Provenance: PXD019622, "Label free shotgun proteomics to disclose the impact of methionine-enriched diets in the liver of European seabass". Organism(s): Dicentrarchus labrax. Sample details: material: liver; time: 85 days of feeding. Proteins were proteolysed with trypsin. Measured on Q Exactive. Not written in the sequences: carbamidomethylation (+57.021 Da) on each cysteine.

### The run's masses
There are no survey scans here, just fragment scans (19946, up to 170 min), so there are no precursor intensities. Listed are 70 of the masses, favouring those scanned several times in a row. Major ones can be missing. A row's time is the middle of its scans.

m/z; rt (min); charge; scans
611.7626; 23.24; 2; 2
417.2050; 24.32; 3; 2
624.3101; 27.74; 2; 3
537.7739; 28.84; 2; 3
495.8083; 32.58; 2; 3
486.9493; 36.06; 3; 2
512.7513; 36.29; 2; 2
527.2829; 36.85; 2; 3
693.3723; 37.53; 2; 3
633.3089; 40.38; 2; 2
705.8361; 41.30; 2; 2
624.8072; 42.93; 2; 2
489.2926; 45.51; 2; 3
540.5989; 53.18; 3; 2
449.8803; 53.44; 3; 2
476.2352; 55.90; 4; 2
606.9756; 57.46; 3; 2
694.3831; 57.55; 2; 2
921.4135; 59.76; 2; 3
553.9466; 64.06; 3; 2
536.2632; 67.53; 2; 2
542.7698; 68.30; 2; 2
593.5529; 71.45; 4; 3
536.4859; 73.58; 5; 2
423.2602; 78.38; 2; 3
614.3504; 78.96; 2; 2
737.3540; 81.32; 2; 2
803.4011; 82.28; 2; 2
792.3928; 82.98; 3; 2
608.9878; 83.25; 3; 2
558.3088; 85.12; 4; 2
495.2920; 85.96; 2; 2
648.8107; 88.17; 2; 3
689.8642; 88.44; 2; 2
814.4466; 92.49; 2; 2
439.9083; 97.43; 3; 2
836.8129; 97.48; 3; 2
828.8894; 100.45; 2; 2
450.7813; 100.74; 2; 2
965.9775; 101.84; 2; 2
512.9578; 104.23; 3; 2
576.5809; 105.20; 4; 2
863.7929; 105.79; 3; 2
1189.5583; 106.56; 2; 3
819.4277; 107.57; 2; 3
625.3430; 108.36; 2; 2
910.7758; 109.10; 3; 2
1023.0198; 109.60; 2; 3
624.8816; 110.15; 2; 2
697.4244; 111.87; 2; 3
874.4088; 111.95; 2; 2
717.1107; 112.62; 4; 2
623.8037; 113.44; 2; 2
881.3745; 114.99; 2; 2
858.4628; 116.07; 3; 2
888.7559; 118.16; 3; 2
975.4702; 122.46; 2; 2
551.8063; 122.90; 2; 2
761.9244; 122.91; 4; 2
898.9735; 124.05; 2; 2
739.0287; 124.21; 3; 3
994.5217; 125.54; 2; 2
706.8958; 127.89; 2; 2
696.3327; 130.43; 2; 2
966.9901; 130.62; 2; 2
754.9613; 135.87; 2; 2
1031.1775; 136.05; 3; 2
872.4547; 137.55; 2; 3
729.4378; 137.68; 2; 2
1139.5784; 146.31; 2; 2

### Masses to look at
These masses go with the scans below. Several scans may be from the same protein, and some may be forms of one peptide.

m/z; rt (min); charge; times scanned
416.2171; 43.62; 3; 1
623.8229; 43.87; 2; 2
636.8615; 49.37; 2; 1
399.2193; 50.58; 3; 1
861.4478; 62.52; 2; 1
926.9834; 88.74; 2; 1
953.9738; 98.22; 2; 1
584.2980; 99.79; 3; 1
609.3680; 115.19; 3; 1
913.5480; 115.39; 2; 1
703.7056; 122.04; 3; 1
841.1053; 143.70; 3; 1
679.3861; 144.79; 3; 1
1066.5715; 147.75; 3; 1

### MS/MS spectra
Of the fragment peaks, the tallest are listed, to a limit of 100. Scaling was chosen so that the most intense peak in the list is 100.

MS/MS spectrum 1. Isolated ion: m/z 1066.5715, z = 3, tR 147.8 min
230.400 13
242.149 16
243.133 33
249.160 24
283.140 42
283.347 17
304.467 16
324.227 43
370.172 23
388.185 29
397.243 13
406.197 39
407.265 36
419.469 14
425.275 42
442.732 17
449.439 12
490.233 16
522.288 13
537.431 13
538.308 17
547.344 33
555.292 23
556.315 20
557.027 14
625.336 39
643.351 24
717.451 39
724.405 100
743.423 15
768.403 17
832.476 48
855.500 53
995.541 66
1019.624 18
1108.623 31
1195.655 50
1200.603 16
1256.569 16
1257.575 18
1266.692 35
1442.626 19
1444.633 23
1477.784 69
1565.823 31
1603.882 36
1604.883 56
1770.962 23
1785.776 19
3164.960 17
Call: ELYLQDSFKPLVSISPNASLYDAVSSLLK
Est. probability: 90%
Other contenders: none
Explained peaks: 547.344 -> y5, 717.451 -> y7, 832.476 -> y8, 995.541 -> y9, 1108.623 -> y10, 1195.655 -> y11, 1266.692 -> y12, 1477.784 -> y14, 243.133 -> b2, 406.197 -> b3, 625.336 -> y12-NH3 2+, 388.185 -> b3-H2O, 283.140 -> internal PNA, 370.172 -> internal SPNA, 397.243 -> internal PLVS

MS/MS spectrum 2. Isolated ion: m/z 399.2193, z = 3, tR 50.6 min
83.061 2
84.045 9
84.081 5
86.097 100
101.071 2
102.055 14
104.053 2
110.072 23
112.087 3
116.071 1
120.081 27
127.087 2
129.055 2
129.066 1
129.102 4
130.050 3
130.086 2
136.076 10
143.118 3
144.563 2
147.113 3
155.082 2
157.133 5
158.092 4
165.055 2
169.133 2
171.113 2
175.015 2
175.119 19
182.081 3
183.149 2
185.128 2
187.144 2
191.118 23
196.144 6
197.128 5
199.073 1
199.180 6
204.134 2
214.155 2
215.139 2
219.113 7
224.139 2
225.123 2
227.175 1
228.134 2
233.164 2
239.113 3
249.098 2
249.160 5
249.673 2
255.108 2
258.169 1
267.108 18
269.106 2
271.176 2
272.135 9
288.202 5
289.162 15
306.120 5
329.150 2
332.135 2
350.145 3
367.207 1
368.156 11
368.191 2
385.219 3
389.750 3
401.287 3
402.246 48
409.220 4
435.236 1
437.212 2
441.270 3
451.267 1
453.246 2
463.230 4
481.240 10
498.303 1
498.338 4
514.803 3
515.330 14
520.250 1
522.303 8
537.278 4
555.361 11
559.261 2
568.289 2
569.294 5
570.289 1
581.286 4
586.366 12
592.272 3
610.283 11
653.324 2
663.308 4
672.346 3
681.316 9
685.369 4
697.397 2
Call: HETLEAIINR
Est. probability: 99%
Other contenders: none
Explained peaks: 175.119 -> y1, 289.162 -> y2, 402.246 -> y3, 515.330 -> y4, 258.169 -> y4 2+, 586.366 -> y5, 267.108 -> b2, 368.156 -> b3, 481.240 -> b4, 610.283 -> b5, 681.316 -> b6, 158.092 -> y1-NH3, 272.135 -> y2-NH3, 385.219 -> y3-NH3, 498.303 -> y4-NH3, 697.397 -> y6-H2O, 249.098 -> b2-H2O, 350.145 -> b3-H2O, 463.230 -> b4-H2O, 592.272 -> b5-H2O, 663.308 -> b6-H2O, 239.113 -> a2, 453.246 -> a4, 653.324 -> a6, 157.133 -> internal AI-CO, 185.128 -> internal AI, 187.144 -> internal TL-CO, 197.128 -> internal TL-H2O, 199.180 -> internal II-CO, 215.139 -> internal TL, 227.175 -> internal II, 228.134 -> internal IN, 84.045 -> E-H2O immonium, 86.097 -> L/I immonium, 102.055 -> E immonium, 110.072 -> H immonium, 112.087 -> R-NH3 immonium

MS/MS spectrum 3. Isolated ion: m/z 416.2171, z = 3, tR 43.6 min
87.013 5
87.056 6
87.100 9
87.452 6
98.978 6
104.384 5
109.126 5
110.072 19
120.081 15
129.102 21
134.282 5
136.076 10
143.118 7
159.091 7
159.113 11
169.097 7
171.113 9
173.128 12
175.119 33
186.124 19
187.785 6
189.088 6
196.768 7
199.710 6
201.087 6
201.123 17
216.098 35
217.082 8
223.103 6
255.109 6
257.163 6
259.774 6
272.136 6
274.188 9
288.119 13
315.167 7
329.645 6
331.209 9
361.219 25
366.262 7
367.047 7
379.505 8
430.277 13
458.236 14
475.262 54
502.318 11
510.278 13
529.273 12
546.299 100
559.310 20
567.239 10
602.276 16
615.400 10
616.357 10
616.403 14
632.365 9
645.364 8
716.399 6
Call: TNVSEAVANSVR
Est. probability: 99%
Other contenders: none
Explained peaks: 175.119 -> y1, 274.188 -> y2, 361.219 -> y3, 475.262 -> y4, 546.299 -> y5, 645.364 -> y6, 716.399 -> y7, 216.098 -> b2, 315.167 -> b3, 602.276 -> b6, 257.163 -> y2-NH3, 458.236 -> y4-NH3, 529.273 -> y5-NH3, 143.118 -> internal AV-CO, 171.113 -> internal AV, 189.088 -> internal SE-CO, 201.087 -> internal EA, 217.082 -> internal SE, 288.119 -> internal SEA, 87.056 -> N immonium

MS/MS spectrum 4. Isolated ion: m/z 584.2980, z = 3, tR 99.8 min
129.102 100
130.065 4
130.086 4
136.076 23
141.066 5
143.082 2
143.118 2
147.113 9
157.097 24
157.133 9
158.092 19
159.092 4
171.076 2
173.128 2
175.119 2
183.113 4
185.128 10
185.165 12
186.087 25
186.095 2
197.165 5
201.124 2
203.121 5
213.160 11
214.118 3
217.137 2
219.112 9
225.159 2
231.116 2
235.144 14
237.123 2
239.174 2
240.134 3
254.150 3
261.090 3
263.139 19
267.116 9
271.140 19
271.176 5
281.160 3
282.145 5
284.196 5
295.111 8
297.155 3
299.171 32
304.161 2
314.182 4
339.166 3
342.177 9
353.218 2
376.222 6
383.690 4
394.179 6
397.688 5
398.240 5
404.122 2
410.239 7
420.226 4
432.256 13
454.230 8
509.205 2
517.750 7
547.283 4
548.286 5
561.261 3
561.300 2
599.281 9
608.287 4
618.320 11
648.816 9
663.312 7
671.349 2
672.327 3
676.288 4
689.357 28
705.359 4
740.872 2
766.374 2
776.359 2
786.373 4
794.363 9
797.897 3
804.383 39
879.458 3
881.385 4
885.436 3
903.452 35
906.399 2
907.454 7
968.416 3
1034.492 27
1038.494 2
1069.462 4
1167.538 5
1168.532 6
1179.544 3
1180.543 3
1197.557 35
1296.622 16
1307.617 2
Call: GVNAIVYMVDAADREK
Est. probability: 99%
Other contenders: none
Explained peaks: 147.113 -> y1, 432.256 -> y3, 547.283 -> y4, 618.320 -> y5, 689.357 -> y6, 804.383 -> y7, 903.452 -> y8, 1034.492 -> y9, 517.750 -> y9 2+, 1197.557 -> y10, 599.281 -> y10 2+, 1296.622 -> y11, 648.816 -> y11 2+, 705.359 -> y12 2+, 740.872 -> y13 2+, 797.897 -> y14 2+, 157.097 -> b2, 271.140 -> b3, 342.177 -> b4, 130.086 -> y1-NH3, 671.349 -> y6-H2O, 672.327 -> y6-NH3, 786.373 -> y7-H2O, 394.179 -> y7-NH3 2+, 885.436 -> y8-H2O, 1179.544 -> y10-H2O, 129.102 -> a2, 314.182 -> a4, 143.082 -> internal AA, 157.133 -> internal AI-CO, 158.092 -> internal NA-CO, 185.128 -> internal AI, 185.165 -> internal IV-CO, 186.087 -> internal NA, 203.121 -> internal MV-CO, 213.160 -> internal IV, 214.118 -> internal VN, 231.116 -> internal MV, 235.144 -> internal VY-CO, 263.139 -> internal VY, 267.116 -> internal YM-CO, 284.196 -> internal AIV, 295.111 -> internal YM, 299.171 -> internal NAI, 376.222 -> internal IVY, 398.240 -> internal VNAI, 509.205 -> internal YMVD, 136.076 -> Y immonium, 1180.543 -> y10-H2O M+1

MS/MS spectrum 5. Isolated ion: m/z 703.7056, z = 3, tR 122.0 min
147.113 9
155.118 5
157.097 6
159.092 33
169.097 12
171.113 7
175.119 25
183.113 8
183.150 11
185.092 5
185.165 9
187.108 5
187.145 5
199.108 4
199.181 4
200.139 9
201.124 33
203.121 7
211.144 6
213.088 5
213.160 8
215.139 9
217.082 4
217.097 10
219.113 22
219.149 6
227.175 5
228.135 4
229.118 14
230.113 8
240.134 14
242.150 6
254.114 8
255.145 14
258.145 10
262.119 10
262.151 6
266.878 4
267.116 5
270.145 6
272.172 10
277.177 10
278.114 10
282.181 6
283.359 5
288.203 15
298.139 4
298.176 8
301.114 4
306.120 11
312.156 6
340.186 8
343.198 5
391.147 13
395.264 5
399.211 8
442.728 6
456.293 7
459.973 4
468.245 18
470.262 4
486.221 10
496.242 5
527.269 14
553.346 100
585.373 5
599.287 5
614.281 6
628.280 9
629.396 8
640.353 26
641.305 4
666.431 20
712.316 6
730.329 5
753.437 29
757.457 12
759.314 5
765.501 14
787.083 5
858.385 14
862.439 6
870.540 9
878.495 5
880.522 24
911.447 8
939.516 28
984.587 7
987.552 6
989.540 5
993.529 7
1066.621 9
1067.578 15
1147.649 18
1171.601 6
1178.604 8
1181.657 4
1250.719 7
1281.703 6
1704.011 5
Call: EKDNIDITLQWLIQHSR
Est. probability: 99%
Other contenders: none
Explained peaks: 175.119 -> y1, 262.151 -> y2, 399.211 -> y3, 527.269 -> y4, 640.353 -> y5, 753.437 -> y6, 939.516 -> y7, 470.262 -> y7 2+, 1067.578 -> y8, 1281.703 -> y10, 258.145 -> b2, 240.134 -> b2-H2O, 911.447 -> b8-H2O, 343.198 -> internal TLQ, 159.092 -> W immonium
Further peaks fit a co-eluting peptide: MVCPLEQPSSVDVLPALPR, charge 3, m/z 703.37; its peaks: 272.172 -> y2, 391.147 -> b3, 456.293 -> y4, 553.346 -> y5, 666.431 -> y6, 730.329 -> b6, 765.501 -> y7, 858.385 -> b7, 880.522 -> y8, 1066.621 -> y10, 1250.719 -> y12

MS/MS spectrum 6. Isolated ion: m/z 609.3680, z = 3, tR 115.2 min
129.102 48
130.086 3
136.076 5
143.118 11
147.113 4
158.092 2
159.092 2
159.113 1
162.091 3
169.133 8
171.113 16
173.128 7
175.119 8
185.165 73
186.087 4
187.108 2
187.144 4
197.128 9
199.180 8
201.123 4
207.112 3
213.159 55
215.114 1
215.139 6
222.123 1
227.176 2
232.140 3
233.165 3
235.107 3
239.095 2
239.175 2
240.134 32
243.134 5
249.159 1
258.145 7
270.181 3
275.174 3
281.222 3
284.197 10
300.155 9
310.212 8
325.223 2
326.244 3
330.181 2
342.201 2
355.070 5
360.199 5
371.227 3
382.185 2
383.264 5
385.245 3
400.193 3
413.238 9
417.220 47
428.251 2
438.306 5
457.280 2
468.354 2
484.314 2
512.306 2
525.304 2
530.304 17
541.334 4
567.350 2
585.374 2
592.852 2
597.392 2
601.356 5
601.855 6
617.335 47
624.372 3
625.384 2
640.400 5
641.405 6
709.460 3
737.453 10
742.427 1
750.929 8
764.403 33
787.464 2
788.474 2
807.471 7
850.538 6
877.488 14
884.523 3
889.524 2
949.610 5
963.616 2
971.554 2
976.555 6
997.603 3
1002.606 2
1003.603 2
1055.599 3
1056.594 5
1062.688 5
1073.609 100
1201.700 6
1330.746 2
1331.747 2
Call: VLIGLEKPVLFSLGQGR
Est. probability: 99%
Other contenders: none
Explained peaks: 175.119 -> y1, 232.140 -> y2, 360.199 -> y3, 417.220 -> y4, 530.304 -> y5, 617.335 -> y6, 764.403 -> y7, 877.488 -> y8, 976.555 -> y9, 1073.609 -> y10, 1201.700 -> y11, 601.356 -> y11 2+, 1330.746 -> y12, 750.929 -> y14 2+, 807.471 -> y15 2+, 213.159 -> b2, 326.244 -> b3, 383.264 -> b4, 850.538 -> b8, 949.610 -> b9, 1062.688 -> b10, 158.092 -> y1-NH3, 215.114 -> y2-NH3, 400.193 -> y4-NH3, 1055.599 -> y10-H2O, 185.165 -> a2, 143.118 -> internal IG-CO, 169.133 -> internal PV-CO, 171.113 -> internal IG, 173.128 -> internal SL-CO, 186.087 -> internal GQ, 197.128 -> internal PV, 199.180 -> internal LI-CO, 201.123 -> internal SL, 207.112 -> internal FS-CO, 215.139 -> internal LE-CO, 227.176 -> internal LI, 235.107 -> internal FS, 240.134 -> internal EK-H2O, 243.134 -> internal LE, 258.145 -> internal EK, 284.197 -> internal LIG, 300.155 -> internal GLE, 310.212 -> internal PVL, 325.223 -> internal KPV, 371.227 -> internal LEK, 413.238 -> internal IGLE, 428.251 -> internal GLEK, 438.306 -> internal KPVL, 457.280 -> internal PVLF, 601.855 -> y11 2+ M+1, 1331.747 -> y12 M+1

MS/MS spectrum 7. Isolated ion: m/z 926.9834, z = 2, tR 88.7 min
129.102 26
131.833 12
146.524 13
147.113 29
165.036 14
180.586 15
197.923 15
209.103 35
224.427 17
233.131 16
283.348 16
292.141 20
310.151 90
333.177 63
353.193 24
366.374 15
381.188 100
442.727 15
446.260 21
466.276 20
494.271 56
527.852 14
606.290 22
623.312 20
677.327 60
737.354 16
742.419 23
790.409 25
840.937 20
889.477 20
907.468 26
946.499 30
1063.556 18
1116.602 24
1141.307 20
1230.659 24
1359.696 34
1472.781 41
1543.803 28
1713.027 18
Call: TAHALENGLGVIACIGEK
Est. probability: 99%
Other contenders: none
Explained peaks: 147.113 -> y1, 333.177 -> y3, 446.260 -> y4, 606.290 -> y5, 677.327 -> y6, 790.409 -> y7, 889.477 -> y8, 946.499 -> y9, 1116.602 -> y11, 1230.659 -> y12, 1359.696 -> y13, 1472.781 -> y14, 1543.803 -> y15, 840.937 -> y16 2+, 310.151 -> b3, 381.188 -> b4, 494.271 -> b5, 623.312 -> b6, 737.354 -> b7, 907.468 -> b9, 1063.556 -> b11, 129.102 -> y1-H2O, 292.141 -> b3-H2O, 353.193 -> a4, 466.276 -> a5, 209.103 -> internal AH

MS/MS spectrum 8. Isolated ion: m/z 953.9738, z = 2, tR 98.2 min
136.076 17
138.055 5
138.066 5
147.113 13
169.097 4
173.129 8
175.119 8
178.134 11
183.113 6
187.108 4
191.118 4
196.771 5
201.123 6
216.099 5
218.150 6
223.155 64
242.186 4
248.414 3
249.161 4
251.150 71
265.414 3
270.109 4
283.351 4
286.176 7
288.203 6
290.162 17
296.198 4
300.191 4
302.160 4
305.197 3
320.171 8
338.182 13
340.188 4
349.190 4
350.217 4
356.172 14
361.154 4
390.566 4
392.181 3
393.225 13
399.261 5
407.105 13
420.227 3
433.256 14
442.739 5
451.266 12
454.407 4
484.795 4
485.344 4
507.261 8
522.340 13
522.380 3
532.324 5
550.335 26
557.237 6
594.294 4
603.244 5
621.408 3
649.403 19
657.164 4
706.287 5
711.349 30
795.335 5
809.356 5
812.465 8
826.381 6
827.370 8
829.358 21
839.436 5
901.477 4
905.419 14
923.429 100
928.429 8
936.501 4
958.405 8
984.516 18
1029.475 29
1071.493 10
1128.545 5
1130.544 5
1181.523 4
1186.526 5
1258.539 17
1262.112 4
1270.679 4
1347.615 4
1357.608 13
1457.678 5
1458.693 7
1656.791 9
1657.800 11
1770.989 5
Call: HISLVVYGDPN(+0.98)GFSAMAK
Est. probability: 99%
Other contenders: none
Explained peaks: 147.113 -> y1, 218.150 -> y2, 349.190 -> y3, 420.227 -> y4, 507.261 -> y5, 711.349 -> y7, 826.381 -> y8, 923.429 -> y9, 1258.539 -> y12, 1357.608 -> y13, 1656.791 -> y16, 251.150 -> b2, 338.182 -> b3, 451.266 -> b4, 550.335 -> b5, 649.403 -> b6, 812.465 -> b7, 984.516 -> b9, 201.123 -> y2-NH3, 809.356 -> y8-NH3, 905.419 -> y9-H2O, 320.171 -> b3-H2O, 433.256 -> b4-H2O, 532.324 -> b5-H2O, 223.155 -> a2, 522.340 -> a5, 621.408 -> a6, 270.109 -> internal GDP, 300.191 -> internal SLV, 361.154 -> internal SAMA, 399.261 -> internal SLVV, 136.076 -> Y immonium, 1657.800 -> y16 M+1

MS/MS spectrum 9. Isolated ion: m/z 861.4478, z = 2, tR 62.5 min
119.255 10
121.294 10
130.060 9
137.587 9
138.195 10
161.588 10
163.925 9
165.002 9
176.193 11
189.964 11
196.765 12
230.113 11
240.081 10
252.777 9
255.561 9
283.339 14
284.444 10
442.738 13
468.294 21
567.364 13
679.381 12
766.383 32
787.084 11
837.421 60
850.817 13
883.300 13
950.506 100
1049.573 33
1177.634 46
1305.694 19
Call: VSETQQVLANQTTFR
Est. probability: 90%
Other contenders: none
Explained peaks: 766.383 -> y6, 837.421 -> y7, 950.506 -> y8, 1049.573 -> y9, 1177.634 -> y10, 1305.694 -> y11, 230.113 -> internal TQ

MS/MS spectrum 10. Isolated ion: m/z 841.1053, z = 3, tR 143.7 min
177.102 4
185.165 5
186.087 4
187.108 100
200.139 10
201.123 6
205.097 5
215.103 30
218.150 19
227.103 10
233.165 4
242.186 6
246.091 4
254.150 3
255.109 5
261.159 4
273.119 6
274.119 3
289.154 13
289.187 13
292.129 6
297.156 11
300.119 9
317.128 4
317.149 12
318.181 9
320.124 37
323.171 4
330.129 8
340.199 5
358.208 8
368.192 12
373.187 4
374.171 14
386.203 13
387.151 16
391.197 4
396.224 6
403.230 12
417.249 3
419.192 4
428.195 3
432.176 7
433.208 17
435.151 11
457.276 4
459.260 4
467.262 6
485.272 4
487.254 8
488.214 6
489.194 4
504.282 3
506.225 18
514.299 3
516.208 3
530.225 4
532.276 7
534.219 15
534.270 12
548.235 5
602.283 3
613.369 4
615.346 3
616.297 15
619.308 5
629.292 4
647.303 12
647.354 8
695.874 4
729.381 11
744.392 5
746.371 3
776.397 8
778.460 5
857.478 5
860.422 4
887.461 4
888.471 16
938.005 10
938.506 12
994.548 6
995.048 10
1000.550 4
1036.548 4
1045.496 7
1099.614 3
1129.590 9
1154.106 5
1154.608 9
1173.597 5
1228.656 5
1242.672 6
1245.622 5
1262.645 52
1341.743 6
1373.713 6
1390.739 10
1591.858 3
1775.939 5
Call: DVDGFLVGGASLKPEFIEIMNAKA
Est. probability: 99%
Other contenders: none
Explained peaks: 218.150 -> y2, 289.187 -> y3, 403.230 -> y4, 534.270 -> y5, 647.354 -> y6, 776.397 -> y7, 1036.548 -> y9, 1262.645 -> y11, 1390.739 -> y12, 695.874 -> y12 2+, 1775.939 -> y17, 888.471 -> y17 2+, 938.005 -> y18 2+, 994.548 -> y19 2+, 1154.106 -> y22 2+, 215.103 -> b2, 330.129 -> b3, 387.151 -> b4, 534.219 -> b5, 647.303 -> b6, 746.371 -> b7, 860.422 -> b9, 200.139 -> y2-H2O, 201.123 -> y2-NH3, 386.203 -> y4-NH3, 1245.622 -> y11-NH3, 1373.713 -> y12-NH3, 516.208 -> b5-H2O, 629.292 -> b6-H2O, 187.108 -> a2, 506.225 -> a5, 619.308 -> a6, 177.102 -> internal GF-CO, 186.087 -> internal NA, 205.097 -> internal GF, 227.103 -> internal PE, 233.165 -> internal FL-CO, 242.186 -> internal LK, 246.091 -> internal MN, 261.159 -> internal FL, 273.119 -> internal GGAS, 317.128 -> internal MNA, 318.181 -> internal GFL, 320.124 -> internal DGF, 374.171 -> internal PEF, 417.249 -> internal GFLV, 419.192 -> internal VDGF, 433.208 -> internal DGFL, 487.254 -> internal PEFI, 488.214 -> internal EIMN, 616.297 -> internal PEFIE, 729.381 -> internal PEFIEI, 938.506 -> y18 2+ M+1, 995.048 -> y19 2+ M+1, 1154.608 -> y22 2+ M+1

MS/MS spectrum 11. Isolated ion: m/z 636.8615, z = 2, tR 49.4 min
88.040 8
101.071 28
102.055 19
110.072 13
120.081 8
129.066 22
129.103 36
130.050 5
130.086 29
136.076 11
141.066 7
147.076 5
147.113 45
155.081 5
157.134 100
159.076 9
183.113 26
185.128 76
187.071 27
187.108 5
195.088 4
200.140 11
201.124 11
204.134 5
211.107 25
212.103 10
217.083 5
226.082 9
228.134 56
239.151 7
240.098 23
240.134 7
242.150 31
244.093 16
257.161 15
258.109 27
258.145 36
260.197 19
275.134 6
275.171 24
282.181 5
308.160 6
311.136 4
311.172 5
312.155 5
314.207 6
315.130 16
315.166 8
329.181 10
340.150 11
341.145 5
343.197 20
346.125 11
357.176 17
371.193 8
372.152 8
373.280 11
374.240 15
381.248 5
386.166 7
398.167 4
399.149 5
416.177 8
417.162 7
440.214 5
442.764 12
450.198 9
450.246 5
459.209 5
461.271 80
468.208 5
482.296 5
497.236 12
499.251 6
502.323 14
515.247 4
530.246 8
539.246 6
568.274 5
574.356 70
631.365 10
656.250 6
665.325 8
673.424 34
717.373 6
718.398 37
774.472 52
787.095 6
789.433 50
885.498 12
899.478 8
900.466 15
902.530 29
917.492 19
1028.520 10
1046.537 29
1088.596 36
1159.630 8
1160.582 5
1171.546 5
Call: LAGEQTVLSVQK
Est. probability: 99%
Other contenders: none
Explained peaks: 147.113 -> y1, 275.171 -> y2, 374.240 -> y3, 461.271 -> y4, 574.356 -> y5, 673.424 -> y6, 774.472 -> y7, 902.530 -> y8, 1088.596 -> y10, 1159.630 -> y11, 185.128 -> b2, 242.150 -> b3, 371.193 -> b4, 499.251 -> b5, 899.478 -> b9, 129.103 -> y1-H2O, 130.086 -> y1-NH3, 257.161 -> y2-H2O, 258.145 -> y2-NH3, 885.498 -> y8-NH3, 442.764 -> y8-H2O 2+, 157.134 -> a2, 343.197 -> a4, 129.066 -> internal AG, 159.076 -> internal GE-CO, 183.113 -> internal TV-H2O, 187.071 -> internal GE, 187.108 -> internal SV, 200.140 -> internal VQ-CO, 201.124 -> internal TV, 228.134 -> internal VQ, 240.098 -> internal EQ-H2O, 258.109 -> internal EQ, 311.172 -> internal QTV-H2O, 314.207 -> internal TVL, 315.130 -> internal GEQ, 315.166 -> internal SVQ, 329.181 -> internal QTV, 386.166 -> internal AGEQ, 416.177 -> internal GEQT, 101.071 -> Q immonium, 102.055 -> E immonium

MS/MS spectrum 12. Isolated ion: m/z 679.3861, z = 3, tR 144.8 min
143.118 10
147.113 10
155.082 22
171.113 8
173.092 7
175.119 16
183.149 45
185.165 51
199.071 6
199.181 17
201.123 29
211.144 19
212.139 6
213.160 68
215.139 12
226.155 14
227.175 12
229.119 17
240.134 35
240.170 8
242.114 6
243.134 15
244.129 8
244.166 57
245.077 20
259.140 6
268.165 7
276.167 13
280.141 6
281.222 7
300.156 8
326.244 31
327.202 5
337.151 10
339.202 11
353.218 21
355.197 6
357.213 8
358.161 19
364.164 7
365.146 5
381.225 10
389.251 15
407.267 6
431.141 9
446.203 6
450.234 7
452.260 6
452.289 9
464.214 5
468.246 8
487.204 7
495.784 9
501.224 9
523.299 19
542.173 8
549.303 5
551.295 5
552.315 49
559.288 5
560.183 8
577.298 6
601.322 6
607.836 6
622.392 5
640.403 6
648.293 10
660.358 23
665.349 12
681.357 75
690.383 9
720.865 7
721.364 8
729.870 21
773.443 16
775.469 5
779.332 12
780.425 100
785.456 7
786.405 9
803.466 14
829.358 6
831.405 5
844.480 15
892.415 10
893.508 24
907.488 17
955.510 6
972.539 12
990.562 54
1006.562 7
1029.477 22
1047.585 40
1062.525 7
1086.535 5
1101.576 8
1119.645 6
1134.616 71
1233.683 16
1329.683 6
Call: VLLLGSGYVSGPIVEYLTR
Est. probability: 99%
Other contenders: none
Explained peaks: 175.119 -> y1, 276.167 -> y2, 389.251 -> y3, 552.315 -> y4, 681.357 -> y5, 780.425 -> y6, 893.508 -> y7, 990.562 -> y8, 495.784 -> y8 2+, 1047.585 -> y9, 1134.616 -> y10, 1233.683 -> y11, 213.160 -> b2, 326.244 -> b3, 640.403 -> b7, 803.466 -> b8, 259.140 -> y2-NH3, 622.392 -> b7-H2O, 785.456 -> b8-H2O, 185.165 -> a2, 775.469 -> a8, 143.118 -> internal LG-CO, 155.082 -> internal GP, 171.113 -> internal LG, 183.149 -> internal PI-CO, 199.181 -> internal LL-CO, 201.123 -> internal VE-CO, 211.144 -> internal PI, 215.139 -> internal LT, 227.175 -> internal LL, 229.119 -> internal VE, 242.114 -> internal SGP, 244.129 -> internal VSG, 268.165 -> internal GPI, 355.197 -> internal SGPI, 365.146 -> internal GSGY

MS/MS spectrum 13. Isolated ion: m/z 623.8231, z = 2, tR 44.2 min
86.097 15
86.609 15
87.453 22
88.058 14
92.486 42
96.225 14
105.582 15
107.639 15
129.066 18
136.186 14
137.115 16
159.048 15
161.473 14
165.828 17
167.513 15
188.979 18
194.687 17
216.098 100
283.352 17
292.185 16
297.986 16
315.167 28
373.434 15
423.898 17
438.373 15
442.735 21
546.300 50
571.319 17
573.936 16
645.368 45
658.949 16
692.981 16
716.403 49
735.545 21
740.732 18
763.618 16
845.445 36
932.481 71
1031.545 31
The same neutral mass as scan 3, in a different charge state. Recurring here: scan 3's b2, b3, y5, y6 and y7.
Call: TNVSEAVANSVR
Est. probability: 99%
Other contenders: none
Explained peaks: 546.300 -> y5, 645.368 -> y6, 716.403 -> y7, 845.445 -> y8, 932.481 -> y9, 1031.545 -> y10, 216.098 -> b2, 315.167 -> b3

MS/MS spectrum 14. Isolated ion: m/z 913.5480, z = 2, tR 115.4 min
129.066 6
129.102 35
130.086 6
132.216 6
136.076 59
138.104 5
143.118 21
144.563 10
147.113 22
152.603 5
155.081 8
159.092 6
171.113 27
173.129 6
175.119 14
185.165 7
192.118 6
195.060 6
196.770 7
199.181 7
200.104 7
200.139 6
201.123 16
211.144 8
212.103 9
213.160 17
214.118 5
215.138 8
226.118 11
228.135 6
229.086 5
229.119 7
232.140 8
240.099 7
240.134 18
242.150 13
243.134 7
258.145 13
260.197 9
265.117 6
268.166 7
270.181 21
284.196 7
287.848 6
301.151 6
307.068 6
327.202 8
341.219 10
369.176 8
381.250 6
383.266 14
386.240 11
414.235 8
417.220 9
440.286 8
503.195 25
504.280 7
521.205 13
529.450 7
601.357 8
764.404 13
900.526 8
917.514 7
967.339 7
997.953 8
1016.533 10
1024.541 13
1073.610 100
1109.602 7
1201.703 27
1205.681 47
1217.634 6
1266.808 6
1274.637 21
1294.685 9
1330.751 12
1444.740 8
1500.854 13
Same neutral mass as scan 6, in a different charge state and at about the same time. The peaks in common include that scan's y1, y2, y4, y7, y10, y11, y11 2+ and y12.
Call: VLIGLEKPVLFSLGQGR
Est. probability: 99%
Other contenders: none
Explained peaks: 175.119 -> y1, 232.140 -> y2, 417.220 -> y4, 764.404 -> y7, 1073.610 -> y10, 1201.703 -> y11, 601.357 -> y11 2+, 1330.751 -> y12, 1500.854 -> y14, 213.160 -> b2, 383.266 -> b4, 185.165 -> a2, 240.134 -> internal SLG-H2O, 258.145 -> internal SLG, 284.196 -> internal LIG

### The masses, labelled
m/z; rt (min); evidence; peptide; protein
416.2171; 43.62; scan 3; TNVSEAVANSVR; tpi1b
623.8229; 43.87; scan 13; TNVSEAVANSVR; tpi1b
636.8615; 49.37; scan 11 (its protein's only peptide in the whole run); LAGEQTVLSVQK; tmem109 (rests on one peptide)
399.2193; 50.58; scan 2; HETLEAIINR; prkag1
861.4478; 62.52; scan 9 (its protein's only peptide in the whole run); VSETQQVLANQTTFR; tgm1l1 (rests on one peptide)
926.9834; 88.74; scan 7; TAHALENGLGVIACIGEK; tpi1b
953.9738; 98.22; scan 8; HISLVVYGDPN(+0.98)GFSAMAK; aass
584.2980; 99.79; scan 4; GVNAIVYMVDAADREK; ARL8B
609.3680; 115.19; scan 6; VLIGLEKPVLFSLGQGR; Phospholysine phosphohistidine inorganic pyrophosphate phosphatase (A0A8P4G1F3)
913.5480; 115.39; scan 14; VLIGLEKPVLFSLGQGR; Phospholysine phosphohistidine inorganic pyrophosphate phosphatase (A0A8P4G1F3)
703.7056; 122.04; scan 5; EKDNIDITLQWLIQHSR; a variant or close relative of ARL8B
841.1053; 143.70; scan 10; DVDGFLVGGASLKPEFIEIMNAKA; tpi1b
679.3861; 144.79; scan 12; VLLLGSGYVSGPIVEYLTR; aass
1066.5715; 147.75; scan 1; ELYLQDSFKPLVSISPNASLYDAVSSLLK; prkag1

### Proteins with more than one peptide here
- Scans 1 and 2: 2 peptides of 5'-AMP-activated protein kinase subunit gamma-1 (prkag1, A0A8C4DZR1). These scans cover residues 131-159 and 294-303 of its 349 residues.
- Scans 3, 7, 10 and 13: 3 peptides of Triosephosphate isomerase (tpi1b, A0A8C4EEL3). These scans cover residues 112-129, 193-204 and 224-247 of its 247 residues.
- Scans 4 and 5: 2 peptides of ADP-ribosylation factor-like protein 8B (ARL8B, E6ZFP0) or of its close relatives.
- Scans 8 and 12: 2 peptides of Alpha-aminoadipic semialdehyde synthase, mitochondrial (aass, A0A8C4FA07). These scans cover residues 496-514 and 869-886 of its 940 residues.